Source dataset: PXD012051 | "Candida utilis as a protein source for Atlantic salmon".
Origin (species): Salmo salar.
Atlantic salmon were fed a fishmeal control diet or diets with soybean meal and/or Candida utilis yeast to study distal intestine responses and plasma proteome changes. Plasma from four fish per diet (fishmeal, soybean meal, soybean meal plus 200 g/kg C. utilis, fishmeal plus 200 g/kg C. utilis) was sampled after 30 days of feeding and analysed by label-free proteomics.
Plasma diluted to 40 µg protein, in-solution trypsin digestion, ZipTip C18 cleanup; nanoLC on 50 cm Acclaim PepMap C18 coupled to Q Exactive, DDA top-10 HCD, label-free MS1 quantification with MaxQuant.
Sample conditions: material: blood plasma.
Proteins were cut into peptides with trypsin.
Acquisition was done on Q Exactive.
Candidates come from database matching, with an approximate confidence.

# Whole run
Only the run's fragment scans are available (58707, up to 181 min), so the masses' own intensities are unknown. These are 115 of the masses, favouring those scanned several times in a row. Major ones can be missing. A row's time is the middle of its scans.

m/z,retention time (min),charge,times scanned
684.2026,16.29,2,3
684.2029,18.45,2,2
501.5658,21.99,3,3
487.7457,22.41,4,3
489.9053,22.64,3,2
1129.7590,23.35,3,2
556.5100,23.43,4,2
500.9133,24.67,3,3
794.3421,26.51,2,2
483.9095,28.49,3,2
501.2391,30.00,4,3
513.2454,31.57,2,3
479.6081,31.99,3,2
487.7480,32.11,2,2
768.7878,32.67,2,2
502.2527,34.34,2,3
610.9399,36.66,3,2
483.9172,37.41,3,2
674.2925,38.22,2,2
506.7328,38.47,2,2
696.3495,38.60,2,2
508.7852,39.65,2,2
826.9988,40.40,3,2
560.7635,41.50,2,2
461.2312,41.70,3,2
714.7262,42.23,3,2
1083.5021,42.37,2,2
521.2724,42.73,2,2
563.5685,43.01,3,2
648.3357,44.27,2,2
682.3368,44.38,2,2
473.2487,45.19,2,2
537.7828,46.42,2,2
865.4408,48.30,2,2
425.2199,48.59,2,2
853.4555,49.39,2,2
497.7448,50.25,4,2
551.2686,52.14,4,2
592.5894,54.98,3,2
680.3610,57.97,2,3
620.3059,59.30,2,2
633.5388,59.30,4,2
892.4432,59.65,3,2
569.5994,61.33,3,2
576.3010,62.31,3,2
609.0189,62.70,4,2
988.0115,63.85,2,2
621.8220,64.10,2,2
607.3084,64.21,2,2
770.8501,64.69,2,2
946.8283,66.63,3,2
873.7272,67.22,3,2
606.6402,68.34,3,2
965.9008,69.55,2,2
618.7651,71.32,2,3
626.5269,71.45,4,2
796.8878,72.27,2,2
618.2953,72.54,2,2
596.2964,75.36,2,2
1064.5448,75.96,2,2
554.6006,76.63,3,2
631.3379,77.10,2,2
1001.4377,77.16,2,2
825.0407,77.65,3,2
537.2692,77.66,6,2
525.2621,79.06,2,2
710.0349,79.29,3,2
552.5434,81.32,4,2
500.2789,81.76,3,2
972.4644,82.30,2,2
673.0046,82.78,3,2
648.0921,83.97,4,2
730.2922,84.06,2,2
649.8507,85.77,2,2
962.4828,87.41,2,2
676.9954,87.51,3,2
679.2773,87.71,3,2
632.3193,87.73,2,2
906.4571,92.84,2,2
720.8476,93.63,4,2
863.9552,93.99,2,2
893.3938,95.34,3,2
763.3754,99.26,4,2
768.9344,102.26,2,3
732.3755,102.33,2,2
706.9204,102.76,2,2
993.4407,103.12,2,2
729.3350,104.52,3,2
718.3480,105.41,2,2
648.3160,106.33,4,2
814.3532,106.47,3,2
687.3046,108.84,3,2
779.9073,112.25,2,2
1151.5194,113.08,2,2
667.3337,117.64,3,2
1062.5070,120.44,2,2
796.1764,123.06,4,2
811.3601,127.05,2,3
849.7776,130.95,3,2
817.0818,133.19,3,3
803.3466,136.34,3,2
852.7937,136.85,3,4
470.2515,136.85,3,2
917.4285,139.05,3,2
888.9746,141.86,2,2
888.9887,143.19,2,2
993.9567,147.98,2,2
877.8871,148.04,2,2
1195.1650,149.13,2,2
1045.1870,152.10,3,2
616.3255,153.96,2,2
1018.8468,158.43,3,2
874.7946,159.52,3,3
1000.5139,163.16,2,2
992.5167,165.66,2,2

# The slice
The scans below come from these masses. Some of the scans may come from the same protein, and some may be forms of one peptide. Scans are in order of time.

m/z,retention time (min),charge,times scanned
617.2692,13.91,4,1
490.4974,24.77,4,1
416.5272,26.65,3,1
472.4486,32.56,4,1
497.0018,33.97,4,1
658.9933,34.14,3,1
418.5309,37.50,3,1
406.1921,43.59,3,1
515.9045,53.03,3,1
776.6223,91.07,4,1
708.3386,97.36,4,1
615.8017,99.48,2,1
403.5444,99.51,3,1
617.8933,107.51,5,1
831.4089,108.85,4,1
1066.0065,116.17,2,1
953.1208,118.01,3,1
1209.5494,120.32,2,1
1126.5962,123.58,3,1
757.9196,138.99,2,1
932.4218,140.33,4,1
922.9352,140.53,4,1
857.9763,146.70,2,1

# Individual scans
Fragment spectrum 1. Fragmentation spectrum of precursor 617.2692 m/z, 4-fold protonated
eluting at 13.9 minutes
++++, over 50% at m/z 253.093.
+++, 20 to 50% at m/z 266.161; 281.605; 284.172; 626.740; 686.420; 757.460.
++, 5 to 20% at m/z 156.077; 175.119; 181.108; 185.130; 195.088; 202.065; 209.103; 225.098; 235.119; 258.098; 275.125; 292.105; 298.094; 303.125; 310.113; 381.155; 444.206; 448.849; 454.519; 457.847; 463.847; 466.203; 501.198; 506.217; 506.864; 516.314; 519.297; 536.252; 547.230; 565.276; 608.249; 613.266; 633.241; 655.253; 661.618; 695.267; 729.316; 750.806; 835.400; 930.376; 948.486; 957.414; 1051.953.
Peptide candidates:
1. HDGEGHTHEHDHELALDHDHK - fairly confident
From: Fetuin B (fetub, A0A1S3KK24)
Interpreted peaks:
* 225.098 = a2
* 253.093 = b2
* 266.161 = y2-H2O
* 284.172 = y2
* 292.105 = b3-H2O
* 310.113 = b3
* 463.847 = b12+++
* 506.864 = b13+++
* 536.252 = y4
* 626.740 = b11++
* 633.241 = b6
* 695.267 = b12++
* 835.400 = y7
* 948.486 = y8

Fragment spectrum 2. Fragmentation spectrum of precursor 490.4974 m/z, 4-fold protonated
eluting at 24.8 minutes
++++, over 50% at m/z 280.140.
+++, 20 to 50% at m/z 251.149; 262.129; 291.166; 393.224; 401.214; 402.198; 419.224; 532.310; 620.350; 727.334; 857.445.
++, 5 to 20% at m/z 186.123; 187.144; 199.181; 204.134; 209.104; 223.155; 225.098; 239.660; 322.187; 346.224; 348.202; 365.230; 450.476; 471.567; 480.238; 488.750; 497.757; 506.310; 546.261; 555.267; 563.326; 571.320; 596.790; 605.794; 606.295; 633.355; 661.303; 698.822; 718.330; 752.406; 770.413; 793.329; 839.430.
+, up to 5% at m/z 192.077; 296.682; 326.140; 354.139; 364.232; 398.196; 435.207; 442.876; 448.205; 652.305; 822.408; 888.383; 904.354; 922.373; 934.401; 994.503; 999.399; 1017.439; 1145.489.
Peptide candidates:
1. AAHLLGGETDHSHTLQSGK - confident
From: Fetuin B (fetub, A0A1S3KK24)
Interpreted peaks:
* 186.123 = y2-H2O
* 204.134 = y2
* 209.104 = internal AH
* 223.155 = internal HL-CO
* 225.098 = internal HS
* 251.149 = internal HL
* 262.129 = b3-H2O
* 280.140 = b3
* 291.166 = y3
* 322.187 = internal AHL
* 354.139 = internal TDH
* 364.232 = internal HLL
* 365.230 = a4
* 393.224 = b4
* 401.214 = y4-H2O
* 402.198 = y4-NH3
* 419.224 = y4
* 442.876 = b13+++
* 488.750 = y9-H2O++
* 497.757 = y9++
* 506.310 = b5
* 532.310 = y5
* 546.261 = y10-H2O++
* 555.267 = y10++
* 563.326 = b6
* 596.790 = y11-H2O++
* 605.794 = y11++
* 606.295 = y17+++
* 620.350 = b7
* 633.355 = y6
* 661.303 = y12-H2O++
* 698.822 = y13++
* 718.330 = y14-H2O++
* 727.334 = y14++
* 752.406 = y7-H2O
* 770.413 = y7
* 839.430 = y8-H2O
* 857.445 = y8
* 994.503 = y9

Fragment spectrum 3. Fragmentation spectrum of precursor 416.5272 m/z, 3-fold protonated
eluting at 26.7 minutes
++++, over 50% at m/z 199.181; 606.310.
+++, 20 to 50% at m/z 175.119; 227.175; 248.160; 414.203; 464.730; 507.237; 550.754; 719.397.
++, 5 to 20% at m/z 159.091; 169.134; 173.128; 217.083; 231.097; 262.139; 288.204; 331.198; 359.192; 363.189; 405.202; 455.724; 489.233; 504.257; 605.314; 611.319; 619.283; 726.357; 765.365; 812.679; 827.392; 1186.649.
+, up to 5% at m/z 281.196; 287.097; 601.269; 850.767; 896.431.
Peptide candidates:
1. FGDTTDH(cam)IER - leaning
2. FGDTTDHIE(cam)R - doubtful
The doubt is over which residue is modified.
From: Hemopexin (hpxa, A0A1S3PQV6), if the peptide is right
Interpreted peaks (top candidate):
* 175.119 = y1
* 405.202 = y6-H2O++
* 414.203 = y6++
* 455.724 = y7-H2O++
* 464.730 = y7++
* 550.754 = y9++
* 611.319 = y4
* 726.357 = y5
* 827.392 = y6

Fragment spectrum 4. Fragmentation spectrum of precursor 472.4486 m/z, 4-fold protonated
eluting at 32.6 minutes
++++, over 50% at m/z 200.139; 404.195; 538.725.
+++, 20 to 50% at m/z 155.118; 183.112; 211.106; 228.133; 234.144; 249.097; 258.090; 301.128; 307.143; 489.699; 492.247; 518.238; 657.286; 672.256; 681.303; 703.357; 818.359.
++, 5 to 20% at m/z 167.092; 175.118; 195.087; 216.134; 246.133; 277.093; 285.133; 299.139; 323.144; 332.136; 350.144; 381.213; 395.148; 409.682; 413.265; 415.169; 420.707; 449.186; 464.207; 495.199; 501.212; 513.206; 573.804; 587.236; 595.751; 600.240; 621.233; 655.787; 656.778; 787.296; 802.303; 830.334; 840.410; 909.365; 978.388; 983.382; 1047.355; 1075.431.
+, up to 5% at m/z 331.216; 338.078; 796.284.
Peptide candidates:
1. M(ox)EHYYC(cam)FHGHQFSK - leaning
2. MEH(ox)YYC(cam)FHGHQFSK - doubtful
The doubt is over which residue is modified.
From: Hemopexin (hpxa, A0A1S3PQV6), if the peptide is right
Interpreted peaks (top candidate):
* 216.134 = y2-H2O
* 234.144 = y2
* 246.133 = y4-H2O++
* 350.144 = b3-CH4SO
* 381.213 = y3
* 420.707 = y7++
* 492.247 = y4-NH3
* 513.206 = b4-CH4SO
* 621.233 = b9++
* 655.787 = y10++
* 703.357 = y6
* 840.410 = y7
* 1047.355 = b7

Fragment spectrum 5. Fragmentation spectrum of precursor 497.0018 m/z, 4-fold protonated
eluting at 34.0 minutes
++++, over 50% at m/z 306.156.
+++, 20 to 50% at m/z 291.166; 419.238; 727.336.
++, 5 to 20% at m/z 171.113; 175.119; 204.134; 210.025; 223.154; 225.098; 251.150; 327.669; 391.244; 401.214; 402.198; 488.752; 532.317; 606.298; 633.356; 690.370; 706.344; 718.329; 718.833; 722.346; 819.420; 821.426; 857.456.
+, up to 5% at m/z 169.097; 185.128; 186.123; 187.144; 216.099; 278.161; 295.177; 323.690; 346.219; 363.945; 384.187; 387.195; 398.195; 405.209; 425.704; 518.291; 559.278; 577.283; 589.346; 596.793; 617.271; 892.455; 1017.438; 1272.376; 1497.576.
Compared with scan 2, the neutral mass is about 26.02 Da heavier. The peaks in common include that scan's y2, y3, y6, y8 and y17+++. Shifted by that mass: scan 2's b3 to 306.156, b4 to 419.238, b5 to 532.317, b6 to 589.346.
Peptide candidates:
1. (+26)-AAHLLGGETDHSHTLQSGK - fairly confident
From: Fetuin B (fetub, A0A1S3KK24)
Interpreted peaks:
* 169.097 = b2
* 171.113 = internal LG
* 186.123 = y2-H2O
* 204.134 = y2
* 216.099 = internal QS
* 223.154 = internal HL-CO
* 225.098 = internal HS
* 251.150 = internal HL
* 278.161 = a3
* 291.166 = y3
* 295.177 = b6++
* 306.156 = b3
* 323.690 = b7++
* 391.244 = a4
* 401.214 = y4-H2O
* 402.198 = y4-NH3
* 419.238 = b4
* 488.752 = y9-H2O++
* 532.317 = b5
* 589.346 = b6
* 596.793 = y11-H2O++
* 606.298 = y17+++
* 633.356 = y6
* 718.329 = b14-H2O++
* 718.833 = y14-NH3++
* 727.336 = b14++
* 857.456 = y8

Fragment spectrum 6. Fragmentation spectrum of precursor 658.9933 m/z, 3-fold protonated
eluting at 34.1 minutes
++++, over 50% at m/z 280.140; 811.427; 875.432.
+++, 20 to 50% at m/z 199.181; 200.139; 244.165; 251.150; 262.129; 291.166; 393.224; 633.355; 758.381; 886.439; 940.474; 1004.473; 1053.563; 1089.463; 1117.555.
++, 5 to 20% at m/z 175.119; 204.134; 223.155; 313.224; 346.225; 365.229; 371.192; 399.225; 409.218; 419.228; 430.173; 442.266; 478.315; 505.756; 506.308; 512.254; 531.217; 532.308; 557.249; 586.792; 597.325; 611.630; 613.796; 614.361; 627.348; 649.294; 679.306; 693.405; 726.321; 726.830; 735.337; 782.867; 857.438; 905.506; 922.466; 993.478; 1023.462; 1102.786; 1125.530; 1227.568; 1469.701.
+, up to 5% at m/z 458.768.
Compared with scan 2, this peptide measures about 16.00 Da heavier. The peaks in common include that scan's b4, b5, y2, y3, y4, y5, y6 and y8. Moved by the same mass, divided by the ion's charge: scan 2's y9++ to 505.756, y11++ to 613.796, y14++ to 735.337, y17+++ to 611.630.
Peptide candidates:
1. AAHLLGGETDH(ox)SHTLQSGK - leaning
2. AAHLLGGETDHSH(ox)TLQSGK - doubtful
The doubt is over which residue is modified.
From: Fetuin B (fetub, A0A1S3KK24), if the peptide is right
Interpreted peaks (top candidate):
* 204.134 = y2
* 262.129 = b3-H2O
* 280.140 = b3
* 291.166 = y3
* 365.229 = a4
* 393.224 = b4
* 419.228 = y4
* 478.315 = a5
* 505.756 = y9++
* 506.308 = b5
* 532.308 = y5
* 611.630 = y17+++
* 613.796 = y11++
* 633.355 = y6
* 726.321 = y14-H2O++
* 726.830 = y14-NH3++
* 735.337 = y14++
* 782.867 = y15-H2O++
* 857.438 = y8
* 993.478 = y9-NH3
* 1125.530 = y10

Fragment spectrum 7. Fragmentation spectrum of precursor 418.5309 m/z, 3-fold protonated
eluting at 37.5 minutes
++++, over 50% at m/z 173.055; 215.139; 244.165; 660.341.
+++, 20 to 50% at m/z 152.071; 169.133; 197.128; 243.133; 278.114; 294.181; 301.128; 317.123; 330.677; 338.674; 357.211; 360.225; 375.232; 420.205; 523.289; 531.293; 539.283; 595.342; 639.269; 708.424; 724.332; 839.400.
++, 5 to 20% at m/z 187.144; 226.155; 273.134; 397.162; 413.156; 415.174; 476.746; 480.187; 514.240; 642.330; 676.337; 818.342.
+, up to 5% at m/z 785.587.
Peptide candidates:
1. GDEIYH(ox)YNVK - leaning
From: Hemopexin (hpxa, A0A1S3PQV6), if the peptide is right
Interpreted peaks:
* 173.055 = b2
* 338.674 = y5++
* 360.225 = y3
* 420.205 = y6++
* 476.746 = y7++
* 480.187 = internal YH(ox)Y
* 523.289 = y4
* 676.337 = y5
* 839.400 = y6

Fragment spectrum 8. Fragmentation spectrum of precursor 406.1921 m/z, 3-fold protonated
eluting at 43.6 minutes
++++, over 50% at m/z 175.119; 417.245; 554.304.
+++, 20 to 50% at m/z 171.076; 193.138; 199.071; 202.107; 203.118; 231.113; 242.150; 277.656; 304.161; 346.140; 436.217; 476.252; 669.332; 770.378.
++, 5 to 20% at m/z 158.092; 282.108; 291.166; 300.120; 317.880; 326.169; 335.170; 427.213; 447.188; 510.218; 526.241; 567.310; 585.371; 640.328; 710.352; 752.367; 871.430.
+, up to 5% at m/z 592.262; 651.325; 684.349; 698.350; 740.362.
Peptide candidates:
1. (+26)-FGDTTDHIER - fairly confident
From: Hemopexin (hpxa, A0A1S3PQV6)
Interpreted peaks:
* 158.092 = y1-NH3
* 175.119 = y1
* 203.118 = a2
* 231.113 = b2
* 277.656 = y4++
* 304.161 = y2
* 335.170 = y5++
* 346.140 = b3
* 417.245 = y3
* 427.213 = y7-H2O++
* 436.217 = y7++
* 447.188 = b4
* 554.304 = y4
* 651.325 = y5-H2O
* 669.332 = y5
* 752.367 = y6-H2O
* 770.378 = y6
* 871.430 = y7

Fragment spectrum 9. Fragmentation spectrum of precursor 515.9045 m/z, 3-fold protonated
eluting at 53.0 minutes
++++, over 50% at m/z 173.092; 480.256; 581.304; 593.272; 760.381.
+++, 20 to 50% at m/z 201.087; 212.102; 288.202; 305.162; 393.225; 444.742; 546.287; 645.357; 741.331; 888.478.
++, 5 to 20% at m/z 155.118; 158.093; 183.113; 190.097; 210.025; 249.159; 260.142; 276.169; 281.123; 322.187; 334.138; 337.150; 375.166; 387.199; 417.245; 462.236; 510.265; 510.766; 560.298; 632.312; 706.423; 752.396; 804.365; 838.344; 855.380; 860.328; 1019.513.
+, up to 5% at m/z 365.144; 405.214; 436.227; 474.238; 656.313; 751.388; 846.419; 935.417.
Peptide candidates:
1. KFEGMPNC(cam)TSAFR with an M+1 precursor - confident
From: Hemopexin (hpxa, A0A1S3PQV6)
Interpreted peaks:
* 158.093 = y1-NH3
* 212.102 = internal PN
* 276.169 = b2
* 305.162 = y2-NH3
* 322.187 = y2
* 334.138 = internal FEG
* 337.150 = b6-NH3++
* 387.199 = b3-H2O
* 393.225 = y3
* 405.214 = b3
* 462.236 = b4
* 480.256 = y4
* 581.304 = y5
* 593.272 = b5
* 741.331 = y6
* 804.365 = b7
* 838.344 = y7-NH3
* 855.380 = y7
* 935.417 = y8-NH3

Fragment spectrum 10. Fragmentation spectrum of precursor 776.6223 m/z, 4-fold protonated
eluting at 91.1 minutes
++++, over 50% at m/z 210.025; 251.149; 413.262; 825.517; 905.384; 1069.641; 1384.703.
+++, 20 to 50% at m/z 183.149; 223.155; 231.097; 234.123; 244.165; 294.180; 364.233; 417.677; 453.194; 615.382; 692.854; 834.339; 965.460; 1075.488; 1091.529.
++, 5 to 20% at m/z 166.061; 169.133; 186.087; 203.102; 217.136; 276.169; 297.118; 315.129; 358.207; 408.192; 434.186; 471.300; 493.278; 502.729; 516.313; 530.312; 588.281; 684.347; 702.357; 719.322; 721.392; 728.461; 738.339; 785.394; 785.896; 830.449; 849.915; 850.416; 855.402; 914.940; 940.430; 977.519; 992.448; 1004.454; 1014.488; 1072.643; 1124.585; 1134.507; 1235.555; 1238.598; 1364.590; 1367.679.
Peptide candidates:
1. C(cam)KGLEMDAVAVTEEGQPYFFKGDHVFK with an M+1 precursor - fairly confident
From: Hemopexin (hpxa, A0A1S3PQV6)
Interpreted peaks:
* 276.169 = y2-H2O
* 294.180 = y2
* 297.118 = internal EGQ-H2O
* 315.129 = internal EGQ
* 408.192 = internal PYF
* 417.677 = b7++
* 453.194 = b8++
* 502.729 = b9++
* 530.312 = y4
* 588.281 = b5
* 684.347 = y6-H2O
* 692.854 = y11++
* 702.357 = y6
* 719.322 = b6
* 785.394 = y13++
* 785.896 = y13++ 13C
* 830.449 = y7
* 834.339 = b7
* 849.915 = y14++
* 850.416 = y14++ 13C
* 905.384 = b8
* 977.519 = y8
* 1004.454 = b9
* 1014.488 = y17++
* 1075.488 = b10
* 1124.585 = y9
* 1367.679 = y11-NH3
* 1384.703 = y11

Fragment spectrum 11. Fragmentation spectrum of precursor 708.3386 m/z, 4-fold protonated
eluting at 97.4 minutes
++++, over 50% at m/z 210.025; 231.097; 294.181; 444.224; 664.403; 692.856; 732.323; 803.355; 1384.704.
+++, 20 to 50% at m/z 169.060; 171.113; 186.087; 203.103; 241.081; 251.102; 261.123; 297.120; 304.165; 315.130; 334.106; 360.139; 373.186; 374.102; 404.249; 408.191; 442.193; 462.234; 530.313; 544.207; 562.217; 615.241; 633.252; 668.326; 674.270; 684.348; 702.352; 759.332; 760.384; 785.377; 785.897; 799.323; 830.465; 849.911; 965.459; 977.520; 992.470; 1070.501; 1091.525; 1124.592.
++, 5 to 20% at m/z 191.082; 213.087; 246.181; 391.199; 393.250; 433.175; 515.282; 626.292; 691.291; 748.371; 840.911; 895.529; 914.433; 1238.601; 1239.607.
Peptide candidates:
1. GLEM(ox)DAVAVTEEGQPYFFKGDHVFK - confident
From: Hemopexin (hpxa, A0A1S3PQV6)
Interpreted peaks:
* 171.113 = b2
* 186.087 = internal GQ
* 203.103 = internal TE-CO
* 213.087 = internal TE-H2O
* 231.097 = internal TE
* 261.123 = internal PY
* 294.181 = y2
* 297.120 = internal EGQ-H2O
* 315.130 = internal EGQ
* 334.106 = internal M(ox)DA
* 360.139 = internal TEE
* 393.250 = y3
* 408.191 = internal PYF
* 433.175 = internal M(ox)DAV
* 462.234 = y11+++
* 530.313 = y4
* 544.207 = b5-H2O
* 562.217 = b5
* 615.241 = b6-H2O
* 633.252 = b6
* 668.326 = b7-CH4SO
* 684.348 = y6-H2O
* 692.856 = y11++
* 702.352 = y6
* 732.323 = b7
* 748.371 = y12-NH3++
* 803.355 = b8
* 830.465 = y7
* 840.911 = y14-H2O++
* 849.911 = y14++
* 914.433 = y15++
* 977.520 = y8
* 1124.592 = y9
* 1384.704 = y11

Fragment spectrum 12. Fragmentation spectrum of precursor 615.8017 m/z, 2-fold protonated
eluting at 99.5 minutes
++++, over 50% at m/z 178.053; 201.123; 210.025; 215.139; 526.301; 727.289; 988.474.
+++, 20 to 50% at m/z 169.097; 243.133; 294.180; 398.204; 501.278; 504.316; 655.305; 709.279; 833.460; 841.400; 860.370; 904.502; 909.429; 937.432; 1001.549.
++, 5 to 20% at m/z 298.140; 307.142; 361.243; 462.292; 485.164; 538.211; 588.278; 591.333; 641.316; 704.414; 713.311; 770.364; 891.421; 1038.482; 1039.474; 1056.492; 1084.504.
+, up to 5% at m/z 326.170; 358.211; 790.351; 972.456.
Peptide candidates:
1. ELFAEDPLFK plus a sodium ion in place of a proton (+21.982 Da), site not determined - fairly confident
From: Fetuin B (fetub, A0A1S3KK24)
Interpreted peaks:
* 215.139 = a2
* 243.133 = b2
* 294.180 = y2
* 358.211 = internal PLF
* 485.164 = internal FAED(na)
* 504.316 = y4
* 641.316 = y5
* 709.279 = b6-H2O
* 727.289 = b6
* 770.364 = y6
* 841.400 = y7
* 909.429 = a8
* 937.432 = b8
* 988.474 = y8
* 1056.492 = a9
* 1084.504 = b9

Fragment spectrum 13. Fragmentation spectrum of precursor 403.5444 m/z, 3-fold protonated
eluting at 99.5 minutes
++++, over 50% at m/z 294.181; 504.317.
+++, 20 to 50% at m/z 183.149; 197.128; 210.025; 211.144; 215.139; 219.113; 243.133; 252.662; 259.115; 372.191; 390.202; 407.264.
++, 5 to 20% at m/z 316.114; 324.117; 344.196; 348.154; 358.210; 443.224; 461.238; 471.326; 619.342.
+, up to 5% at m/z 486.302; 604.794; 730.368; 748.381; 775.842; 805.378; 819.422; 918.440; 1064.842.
Against scan 12, this peptide measures about 21.98 Da lighter. Shared peaks include that scan's b2, y2 and y4. Shifted by that mass: that scan's y5 to 619.342, y6 to 748.381, y7 to 819.422.
Peptide candidates:
1. ELFAEDPLFK - confident
From: Fetuin B (fetub, A0A1S3KK24)
Interpreted peaks:
* 183.149 = internal PL-CO
* 211.144 = internal PL
* 215.139 = a2
* 219.113 = internal FA
* 243.133 = b2
* 252.662 = y4++
* 294.181 = y2
* 316.114 = internal AED
* 348.154 = internal FAE
* 358.210 = internal PLF
* 372.191 = b3-H2O
* 390.202 = b3
* 407.264 = y3
* 443.224 = b4-H2O
* 461.238 = b4
* 504.317 = y4
* 619.342 = y5
* 730.368 = y6-H2O
* 748.381 = y6
* 819.422 = y7

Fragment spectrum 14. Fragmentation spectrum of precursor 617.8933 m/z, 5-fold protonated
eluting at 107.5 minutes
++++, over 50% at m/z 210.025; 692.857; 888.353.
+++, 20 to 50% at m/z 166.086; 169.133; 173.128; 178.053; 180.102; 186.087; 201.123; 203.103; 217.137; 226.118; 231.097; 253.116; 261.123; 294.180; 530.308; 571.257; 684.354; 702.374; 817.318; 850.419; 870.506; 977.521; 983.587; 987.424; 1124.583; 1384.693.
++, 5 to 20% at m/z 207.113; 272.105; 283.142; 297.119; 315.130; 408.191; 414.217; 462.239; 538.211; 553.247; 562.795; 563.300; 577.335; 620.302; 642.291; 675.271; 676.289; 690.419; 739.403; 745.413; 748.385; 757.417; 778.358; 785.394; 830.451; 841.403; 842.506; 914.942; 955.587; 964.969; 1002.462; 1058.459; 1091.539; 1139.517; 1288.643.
Compared with scan 11, this peptide measures about 255.10 Da heavier. Recurring here: that scan's y2, y4, y7, y8, y9, y11, y11++ and y11+++. Moved by the same mass: scan 11's b5 to 817.318 (b7 here), b6 to 888.353 (b8 here), b7 to 987.424 (b9 here), b8 to 1058.459 (b10 here).
Peptide candidates:
1. C(pyrocam)KGLEMDAVAVTEEGQPYFFKGDHVFK - leaning
From: Hemopexin (hpxa, A0A1S3PQV6), if the peptide is right
Interpreted peaks:
* 272.105 = b2
* 294.180 = y2
* 297.119 = internal EGQ-H2O
* 315.130 = internal EGQ
* 408.191 = internal PYF
* 462.239 = y11+++
* 530.308 = y4
* 553.247 = b5-H2O
* 562.795 = y9++
* 563.300 = y9++ 13C
* 571.257 = b5
* 684.354 = y6-H2O
* 692.857 = y11++
* 785.394 = y13++
* 817.318 = b7
* 830.451 = y7
* 841.403 = y14-NH3++
* 888.353 = b8
* 964.969 = y16++
* 977.521 = y8
* 987.424 = b9
* 1058.459 = b10
* 1124.583 = y9
* 1139.517 = b11-H2O
* 1384.693 = y11

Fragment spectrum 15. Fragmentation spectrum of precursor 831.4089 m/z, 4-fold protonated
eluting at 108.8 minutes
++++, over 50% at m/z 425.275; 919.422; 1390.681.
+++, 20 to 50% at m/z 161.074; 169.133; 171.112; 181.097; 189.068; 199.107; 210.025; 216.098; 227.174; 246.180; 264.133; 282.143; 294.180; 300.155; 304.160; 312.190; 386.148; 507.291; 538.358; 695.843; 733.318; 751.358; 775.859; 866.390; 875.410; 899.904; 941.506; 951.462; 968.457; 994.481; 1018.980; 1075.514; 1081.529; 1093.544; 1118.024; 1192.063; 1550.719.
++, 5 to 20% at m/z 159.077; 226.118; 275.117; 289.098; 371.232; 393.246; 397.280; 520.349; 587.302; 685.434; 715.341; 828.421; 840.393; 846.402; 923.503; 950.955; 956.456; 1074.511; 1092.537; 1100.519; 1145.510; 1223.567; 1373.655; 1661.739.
Peptide candidates:
1. GMSQPTILLFPTTVSAQC(cam)PAEVKDEDNFVK - confident
From: Fetuin B (fetub, A0A1S3KK24)
Interpreted peaks:
* 159.077 = internal SA
* 161.074 = a2
* 171.112 = internal PT-CO
* 181.097 = internal PT-H2O
* 189.068 = b2
* 199.107 = internal PT
* 216.098 = internal SQ
* 226.118 = internal QP
* 227.174 = internal IL
* 246.180 = y2
* 282.143 = internal PTT-H2O
* 289.098 = internal QC(cam)
* 294.180 = internal PTI-H2O
* 300.155 = internal PTT
* 312.190 = internal PTI
* 386.148 = b4-H2O
* 393.246 = y3
* 425.275 = internal PTIL
* 507.291 = y4
* 538.358 = internal PTILL
* 695.843 = y12++
* 715.341 = b7
* 751.358 = y6
* 775.859 = y13++
* 828.421 = b8
* 866.390 = y7
* 875.410 = y15++
* 923.503 = b9-H2O
* 941.506 = b9
* 968.457 = y17++
* 994.481 = y8
* 1018.980 = y18++
* 1093.544 = y9
* 1118.024 = y20++
* 1373.655 = y12-NH3
* 1390.681 = y12
* 1550.719 = y13
* 1661.739 = y14-NH3

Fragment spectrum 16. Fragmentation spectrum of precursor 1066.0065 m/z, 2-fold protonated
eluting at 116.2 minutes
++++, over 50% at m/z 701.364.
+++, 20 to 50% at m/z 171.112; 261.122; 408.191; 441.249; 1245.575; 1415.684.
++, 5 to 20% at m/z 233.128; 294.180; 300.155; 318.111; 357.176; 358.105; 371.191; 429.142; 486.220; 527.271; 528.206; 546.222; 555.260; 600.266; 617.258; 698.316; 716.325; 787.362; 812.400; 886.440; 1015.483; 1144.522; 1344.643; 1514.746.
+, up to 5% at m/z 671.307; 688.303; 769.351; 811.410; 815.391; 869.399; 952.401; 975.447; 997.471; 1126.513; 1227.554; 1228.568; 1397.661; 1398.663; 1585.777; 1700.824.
Peptide candidates:
1. GLEMDAVAVTEEGQPYFFK - confident
From: Hemopexin (hpxa, A0A1S3PQV6)
Interpreted peaks:
* 171.112 = b2
* 233.128 = internal PY-CO
* 261.122 = internal PY
* 294.180 = y2
* 300.155 = b3
* 318.111 = internal MDA
* 357.176 = internal DAVA
* 408.191 = internal PYF
* 441.249 = y3
* 528.206 = b5-H2O
* 546.222 = b5
* 555.260 = internal PYFF
* 617.258 = b6
* 698.316 = b7-H2O
* 701.364 = y5
* 716.325 = b7
* 769.351 = b8-H2O
* 787.362 = b8
* 812.400 = y6-NH3
* 997.471 = y8-H2O
* 1015.483 = y8
* 1126.513 = y9-H2O
* 1144.522 = y9
* 1227.554 = b12-H2O
* 1344.643 = y11
* 1397.661 = y12-H2O
* 1398.663 = y12-NH3
* 1415.684 = y12
* 1514.746 = y13
* 1585.777 = y14
* 1700.824 = y15

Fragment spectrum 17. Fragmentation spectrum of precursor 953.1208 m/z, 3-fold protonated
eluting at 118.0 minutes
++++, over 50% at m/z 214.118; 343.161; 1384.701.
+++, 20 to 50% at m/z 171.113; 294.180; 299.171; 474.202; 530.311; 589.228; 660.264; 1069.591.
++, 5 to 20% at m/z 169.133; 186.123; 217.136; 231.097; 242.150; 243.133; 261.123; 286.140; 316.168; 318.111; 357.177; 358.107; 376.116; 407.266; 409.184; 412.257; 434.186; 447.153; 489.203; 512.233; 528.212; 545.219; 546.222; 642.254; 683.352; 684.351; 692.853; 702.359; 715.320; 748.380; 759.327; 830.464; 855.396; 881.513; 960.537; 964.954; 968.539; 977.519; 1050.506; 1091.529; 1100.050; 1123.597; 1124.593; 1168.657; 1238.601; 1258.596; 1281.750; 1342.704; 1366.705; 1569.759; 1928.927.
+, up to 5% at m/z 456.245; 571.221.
Against scan 11, the neutral mass is about 27.02 Da heavier. Recurring here: scan 11's y2, y4, y6, y7, y8, y9, y11 and y11++. Shifted by that mass: that scan's b5 to 589.228, b6 to 660.264, b7 to 759.327.
Peptide candidates:
1. (carb)-GLEMDAVAVTEEGQPYFFKGDHVFK - fairly confident
From: Hemopexin (hpxa, A0A1S3PQV6)
Interpreted peaks:
* 171.113 = internal AV
* 186.123 = a2
* 214.118 = b2
* 231.097 = internal TE
* 242.150 = internal AVA
* 243.133 = internal LE
* 261.123 = internal PY
* 286.140 = internal DAV
* 294.180 = y2
* 318.111 = internal MDA
* 343.161 = b3
* 357.177 = internal DAVA
* 358.107 = internal EMD-H2O
* 376.116 = internal EMD
* 409.184 = internal GDHV
* 447.153 = internal EMDA
* 474.202 = b4
* 489.203 = internal LEMD
* 530.311 = y4
* 571.221 = b5-H2O
* 589.228 = b5
* 642.254 = b6-H2O
* 660.264 = b6
* 683.352 = internal PYFFK
* 684.351 = y6-H2O
* 692.853 = y11++
* 702.359 = y6
* 748.380 = y12-NH3++
* 759.327 = b7
* 830.464 = y7
* 964.954 = y16++
* 977.519 = y8
* 1124.593 = y9
* 1366.705 = y11-H2O
* 1384.701 = y11
* 1569.759 = y13
* 1928.927 = y16

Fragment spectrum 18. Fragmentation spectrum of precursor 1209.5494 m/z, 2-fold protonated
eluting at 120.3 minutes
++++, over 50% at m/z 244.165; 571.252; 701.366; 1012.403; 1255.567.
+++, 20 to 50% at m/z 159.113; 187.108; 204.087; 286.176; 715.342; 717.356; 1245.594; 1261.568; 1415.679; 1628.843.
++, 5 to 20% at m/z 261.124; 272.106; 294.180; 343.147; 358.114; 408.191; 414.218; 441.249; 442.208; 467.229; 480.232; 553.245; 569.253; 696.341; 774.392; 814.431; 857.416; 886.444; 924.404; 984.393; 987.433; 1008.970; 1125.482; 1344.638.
Against scan 16, this peptide measures about 287.09 Da heavier. Recurring here: scan 16's y2, y3, y5, y11 and y12.
Peptide candidates:
1. C(pyrocam)KGLEM(ox)DAVAVTEEGQPYFFK - leaning
From: Hemopexin (hpxa, A0A1S3PQV6), if the peptide is right
Interpreted peaks:
* 272.106 = b2
* 294.180 = y2
* 408.191 = internal PYF
* 414.218 = a4
* 441.249 = y3
* 442.208 = b4
* 553.245 = b5-H2O
* 571.252 = b5
* 701.366 = y5
* 886.444 = y7
* 1344.638 = y11
* 1415.679 = y12

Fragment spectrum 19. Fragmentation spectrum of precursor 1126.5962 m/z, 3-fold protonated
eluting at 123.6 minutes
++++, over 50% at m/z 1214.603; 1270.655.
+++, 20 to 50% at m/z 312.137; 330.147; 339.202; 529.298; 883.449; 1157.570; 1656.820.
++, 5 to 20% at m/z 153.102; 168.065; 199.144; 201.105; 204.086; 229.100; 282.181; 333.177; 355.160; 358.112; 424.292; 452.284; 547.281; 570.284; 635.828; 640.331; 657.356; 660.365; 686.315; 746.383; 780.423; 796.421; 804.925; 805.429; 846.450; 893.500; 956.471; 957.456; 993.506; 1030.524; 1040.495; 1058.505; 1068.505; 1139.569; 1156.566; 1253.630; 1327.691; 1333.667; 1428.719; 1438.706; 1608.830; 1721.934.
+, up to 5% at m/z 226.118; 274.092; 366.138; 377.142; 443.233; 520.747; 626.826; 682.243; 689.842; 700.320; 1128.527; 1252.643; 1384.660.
Peptide candidates:
1. SH(ox)HPPQGTVTVLPALGLPMTLPSFPEQPVGEK - doubtful
2. SHH(ox)PPQGTVTVLPALGLPMTLPSFPEQPVGEK - doubtful
3. SHHP(ox)PQGTVTVLPALGLPMTLPSFPEQPVGEK - doubtful
4. SHHPP(ox)QGTVTVLPALGLPMTLPSFPEQPVGEK - doubtful
The doubt is over which residue is modified.
From: Fetuin B (fetub, A0A1S3KK24), if the peptide is right
Interpreted peaks (top candidate):
* 226.118 = internal PQ
* 229.100 = b4-H2O++
* 282.181 = internal LPA
* 312.137 = internal PMT-H2O
* 330.147 = internal PMT
* 333.177 = y3
* 339.202 = internal PALG
* 355.160 = internal PEQ
* 443.233 = internal LPMT
* 452.284 = internal PALGL
* 520.747 = b10-H2O++
* 529.298 = y5
* 570.284 = b11-H2O++
* 626.826 = b12-H2O++
* 635.828 = b12++
* 640.331 = y6-NH3
* 657.356 = y6
* 686.315 = internal PSFPEQ
* 700.320 = b6
* 796.421 = b16-NH3++
* 804.925 = b16++
* 805.429 = b16++ 13C
* 883.449 = y8
* 957.456 = b9
* 1030.524 = y9
* 1040.495 = b10-H2O
* 1058.505 = b10
* 1139.569 = b11-H2O
* 1157.570 = b11
* 1214.603 = y11
* 1252.643 = b12-H2O
* 1253.630 = b12-NH3
* 1270.655 = b12
* 1327.691 = y12
* 1428.719 = y13
* 1608.830 = b16
* 1656.820 = y15
* 1721.934 = b17

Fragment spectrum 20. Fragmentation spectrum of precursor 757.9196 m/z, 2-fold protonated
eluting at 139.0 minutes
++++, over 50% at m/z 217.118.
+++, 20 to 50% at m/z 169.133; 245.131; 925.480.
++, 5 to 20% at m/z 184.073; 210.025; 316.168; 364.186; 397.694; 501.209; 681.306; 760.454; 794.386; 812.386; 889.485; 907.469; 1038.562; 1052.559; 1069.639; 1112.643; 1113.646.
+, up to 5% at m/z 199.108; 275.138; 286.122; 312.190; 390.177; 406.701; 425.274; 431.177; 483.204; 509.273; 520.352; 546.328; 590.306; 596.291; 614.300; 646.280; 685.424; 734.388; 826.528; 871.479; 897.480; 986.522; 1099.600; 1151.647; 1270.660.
Peptide candidates:
1. IPGMSQPTILLFPT - fairly confident
From: Fetuin B (fetub, A0A1S3KK24)
Interpreted peaks:
* 199.108 = y2-H2O
* 217.118 = y2
* 286.122 = internal PGM
* 312.190 = internal PTI
* 364.186 = y3
* 425.274 = internal PTIL
* 501.209 = internal PGMSQ
* 596.291 = b6-H2O
* 614.300 = b6
* 685.424 = y6-H2O
* 794.386 = b8-H2O
* 897.480 = a9
* 907.469 = b9-H2O
* 925.480 = b9
* 1038.562 = b10
* 1099.600 = y10-NH3
* 1151.647 = b11

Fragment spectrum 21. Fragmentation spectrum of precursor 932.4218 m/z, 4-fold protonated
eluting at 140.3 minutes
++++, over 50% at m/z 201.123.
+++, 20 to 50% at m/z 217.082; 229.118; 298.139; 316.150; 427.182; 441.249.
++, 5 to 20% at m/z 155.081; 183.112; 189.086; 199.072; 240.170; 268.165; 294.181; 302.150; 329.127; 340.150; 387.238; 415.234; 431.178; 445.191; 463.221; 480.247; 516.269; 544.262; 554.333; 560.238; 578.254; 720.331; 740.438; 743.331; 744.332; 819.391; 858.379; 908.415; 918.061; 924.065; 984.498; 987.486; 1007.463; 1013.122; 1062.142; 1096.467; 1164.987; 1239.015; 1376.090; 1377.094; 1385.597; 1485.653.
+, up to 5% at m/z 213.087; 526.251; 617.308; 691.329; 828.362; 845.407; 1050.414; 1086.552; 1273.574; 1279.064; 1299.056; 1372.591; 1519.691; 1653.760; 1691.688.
Peptide candidates:
1. DISEVFPGIPDHLDAAVVC(cam)PAPDC(cam)EEDSVIFFK, carrying a calcium ion in place of two protons (+37.947 Da) at an undetermined site - fairly confident
From: Hemopexin (hpxa, A0A1S3PQV6)
Interpreted peaks:
* 155.081 = internal PG
* 189.086 = internal SE-CO
* 199.072 = internal SE-H2O
* 201.123 = a2
* 213.087 = internal PD
* 217.082 = internal SE
* 229.118 = b2
* 268.165 = internal PGI
* 294.181 = y2
* 298.139 = b3-H2O
* 302.150 = internal FPG
* 316.150 = b3
* 329.127 = internal C(cam)PA
* 415.234 = internal FPGI
* 427.182 = b4-H2O
* 431.178 = internal EDSV
* 441.249 = y3
* 445.191 = b4
* 463.221 = internal SEVF
* 480.247 = internal PGIPD
* 516.269 = a5
* 526.251 = b5-H2O
* 544.262 = b5
* 554.333 = y4
* 617.308 = internal PGIPDH
* 691.329 = b6
* 740.438 = y6
* 743.331 = y12++
* 845.407 = b8
* 858.379 = b16++
* 984.498 = y8
* 1273.574 = y10
* 1279.064 = y22++
* 1376.090 = y24-H2O++
* 1485.653 = y12

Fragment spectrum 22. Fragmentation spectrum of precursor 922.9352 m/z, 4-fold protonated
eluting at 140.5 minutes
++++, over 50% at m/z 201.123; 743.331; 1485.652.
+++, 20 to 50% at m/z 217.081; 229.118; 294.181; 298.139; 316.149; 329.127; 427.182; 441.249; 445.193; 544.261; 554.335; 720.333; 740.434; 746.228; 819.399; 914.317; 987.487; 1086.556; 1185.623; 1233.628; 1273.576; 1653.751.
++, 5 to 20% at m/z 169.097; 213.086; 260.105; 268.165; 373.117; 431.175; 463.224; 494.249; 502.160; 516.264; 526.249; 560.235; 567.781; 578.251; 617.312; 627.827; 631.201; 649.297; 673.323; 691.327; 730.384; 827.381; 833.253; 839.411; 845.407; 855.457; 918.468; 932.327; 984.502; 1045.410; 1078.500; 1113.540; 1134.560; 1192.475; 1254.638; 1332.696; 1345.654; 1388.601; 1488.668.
Relative to scan 21, this peptide measures about 37.95 Da lighter. The peaks in common include that scan's y2, y3, y4, y6, y8, y10, y12 and y12++. Shifted by that mass, divided by the ion's charge: that scan's b16++ to 839.411.
Peptide candidates:
1. DISEVFPGIPDHLDAAVVC(cam)PAPDC(cam)EEDSVIFFK - confident
From: Hemopexin (hpxa, A0A1S3PQV6)
Interpreted peaks:
* 169.097 = internal PA
* 201.123 = a2
* 213.086 = internal PD
* 217.081 = internal SE
* 229.118 = b2
* 260.105 = internal VC(cam)
* 268.165 = internal PGI
* 294.181 = y2
* 298.139 = b3-H2O
* 316.149 = b3
* 329.127 = internal C(cam)PA
* 373.117 = internal PDC(cam)
* 427.182 = b4-H2O
* 431.175 = internal EDSV
* 441.249 = y3
* 445.193 = b4
* 502.160 = internal PDC(cam)E
* 516.264 = a5
* 526.249 = b5-H2O
* 544.261 = b5
* 554.335 = y4
* 631.201 = internal PDC(cam)EE
* 649.297 = internal PDHLDA
* 673.323 = b6-H2O
* 691.327 = b6
* 740.434 = y6
* 743.331 = y12++
* 746.228 = internal PDC(cam)EED
* 827.381 = y14++
* 839.411 = b16++
* 845.407 = b8
* 855.457 = y7
* 984.502 = y8
* 1113.540 = y9
* 1273.576 = y10
* 1388.601 = y11
* 1485.652 = y12
* 1653.751 = y14

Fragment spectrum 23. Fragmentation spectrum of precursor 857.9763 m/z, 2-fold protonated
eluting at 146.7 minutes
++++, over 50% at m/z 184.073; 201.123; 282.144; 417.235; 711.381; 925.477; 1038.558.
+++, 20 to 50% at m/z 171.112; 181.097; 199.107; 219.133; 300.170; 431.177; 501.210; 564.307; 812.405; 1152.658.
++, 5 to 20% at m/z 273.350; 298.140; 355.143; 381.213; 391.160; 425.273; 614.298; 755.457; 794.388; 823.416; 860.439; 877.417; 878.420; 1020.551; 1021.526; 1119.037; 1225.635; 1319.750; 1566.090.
Compared with scan 20, this peptide measures about 200.11 Da heavier. Recurring here: that scan's b6, b9 and b10. Moved by the same mass: scan 20's y2 to 417.235 (y4 here), y3 to 564.307 (y5 here).
Peptide candidates:
1. IPGMSQPTILLFPTTV - fairly confident
From: Fetuin B (fetub, A0A1S3KK24)
Interpreted peaks:
* 171.112 = internal PT-CO
* 181.097 = internal PT-H2O
* 199.107 = internal PT
* 201.123 = y2-H2O
* 219.133 = y2
* 417.235 = y4
* 425.273 = internal PTIL
* 501.210 = internal PGMSQ
* 564.307 = y5
* 614.298 = b6
* 794.388 = b8-H2O
* 812.405 = b8
* 925.477 = b9
* 1020.551 = b10-H2O
* 1021.526 = b10-NH3
* 1038.558 = b10

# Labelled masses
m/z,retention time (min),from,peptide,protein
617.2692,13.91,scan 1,HDGEGHTHEHDHELALDHDHK,fetub
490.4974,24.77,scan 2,AAHLLGGETDHSHTLQSGK,fetub
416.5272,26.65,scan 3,FGDTTDH(cam)IER (uncertain),"hpxa, if the peptide is right"
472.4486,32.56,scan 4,M(ox)EHYYC(cam)FHGHQFSK (uncertain),"hpxa, if the peptide is right"
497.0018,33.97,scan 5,(+26)-AAHLLGGETDHSHTLQSGK,fetub
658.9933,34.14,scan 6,AAHLLGGETDH(ox)SHTLQSGK (uncertain),"fetub, if the peptide is right"
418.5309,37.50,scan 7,GDEIYH(ox)YNVK (uncertain),"hpxa, if the peptide is right"
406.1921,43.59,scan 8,(+26)-FGDTTDHIER,hpxa
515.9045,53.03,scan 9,KFEGMPNC(cam)TSAFR with an M+1 precursor,hpxa
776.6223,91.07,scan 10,C(cam)KGLEMDAVAVTEEGQPYFFKGDHVFK with an M+1 precursor,hpxa
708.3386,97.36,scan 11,GLEM(ox)DAVAVTEEGQPYFFKGDHVFK,hpxa
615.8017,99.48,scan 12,ELFAEDPLFK with a sodium ion in place of a proton (+21.982 Da) (unlocalised),fetub
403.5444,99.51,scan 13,ELFAEDPLFK,fetub
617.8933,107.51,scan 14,C(pyrocam)KGLEMDAVAVTEEGQPYFFKGDHVFK (uncertain),"hpxa, if the peptide is right"
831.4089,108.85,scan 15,GMSQPTILLFPTTVSAQC(cam)PAEVKDEDNFVK,fetub
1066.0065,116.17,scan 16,GLEMDAVAVTEEGQPYFFK,hpxa
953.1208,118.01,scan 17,(carb)-GLEMDAVAVTEEGQPYFFKGDHVFK,hpxa
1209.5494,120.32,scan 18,C(pyrocam)KGLEM(ox)DAVAVTEEGQPYFFK (uncertain),"hpxa, if the peptide is right"
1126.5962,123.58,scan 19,SH(ox)HPPQGTVTVLPALGLPMTLPSFPEQPVGEK (only a guess),"fetub, if the peptide is right"
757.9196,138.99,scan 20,IPGMSQPTILLFPT,fetub
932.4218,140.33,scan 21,"DISEVFPGIPDHLDAAVVC(cam)PAPDC(cam)EEDSVIFFK, carrying a calcium ion in place of two protons (+37.947 Da) at an undetermined site",hpxa
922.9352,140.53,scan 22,DISEVFPGIPDHLDAAVVC(cam)PAPDC(cam)EEDSVIFFK,hpxa
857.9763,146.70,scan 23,IPGMSQPTILLFPTTV,fetub

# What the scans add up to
- Scans 1, 2, 5, 12, 13, 15, 20 and 23: 6 peptides of Fetuin B (fetub, A0A1S3KK24). These scans cover residues 265-283, 386-406 and 471-512 of its 515 residues. Scans 6 and 19 may belong here too.
- Scans 8, 9, 10, 11, 16, 17, 21 and 22: 6 peptides of Hemopexin (hpxa, A0A1S3PQV6). These scans cover residues 52-78, 144-176, 194-206 and 247-256 of its 448 residues. Scans 3, 4, 7, 14 and 18 may belong here too.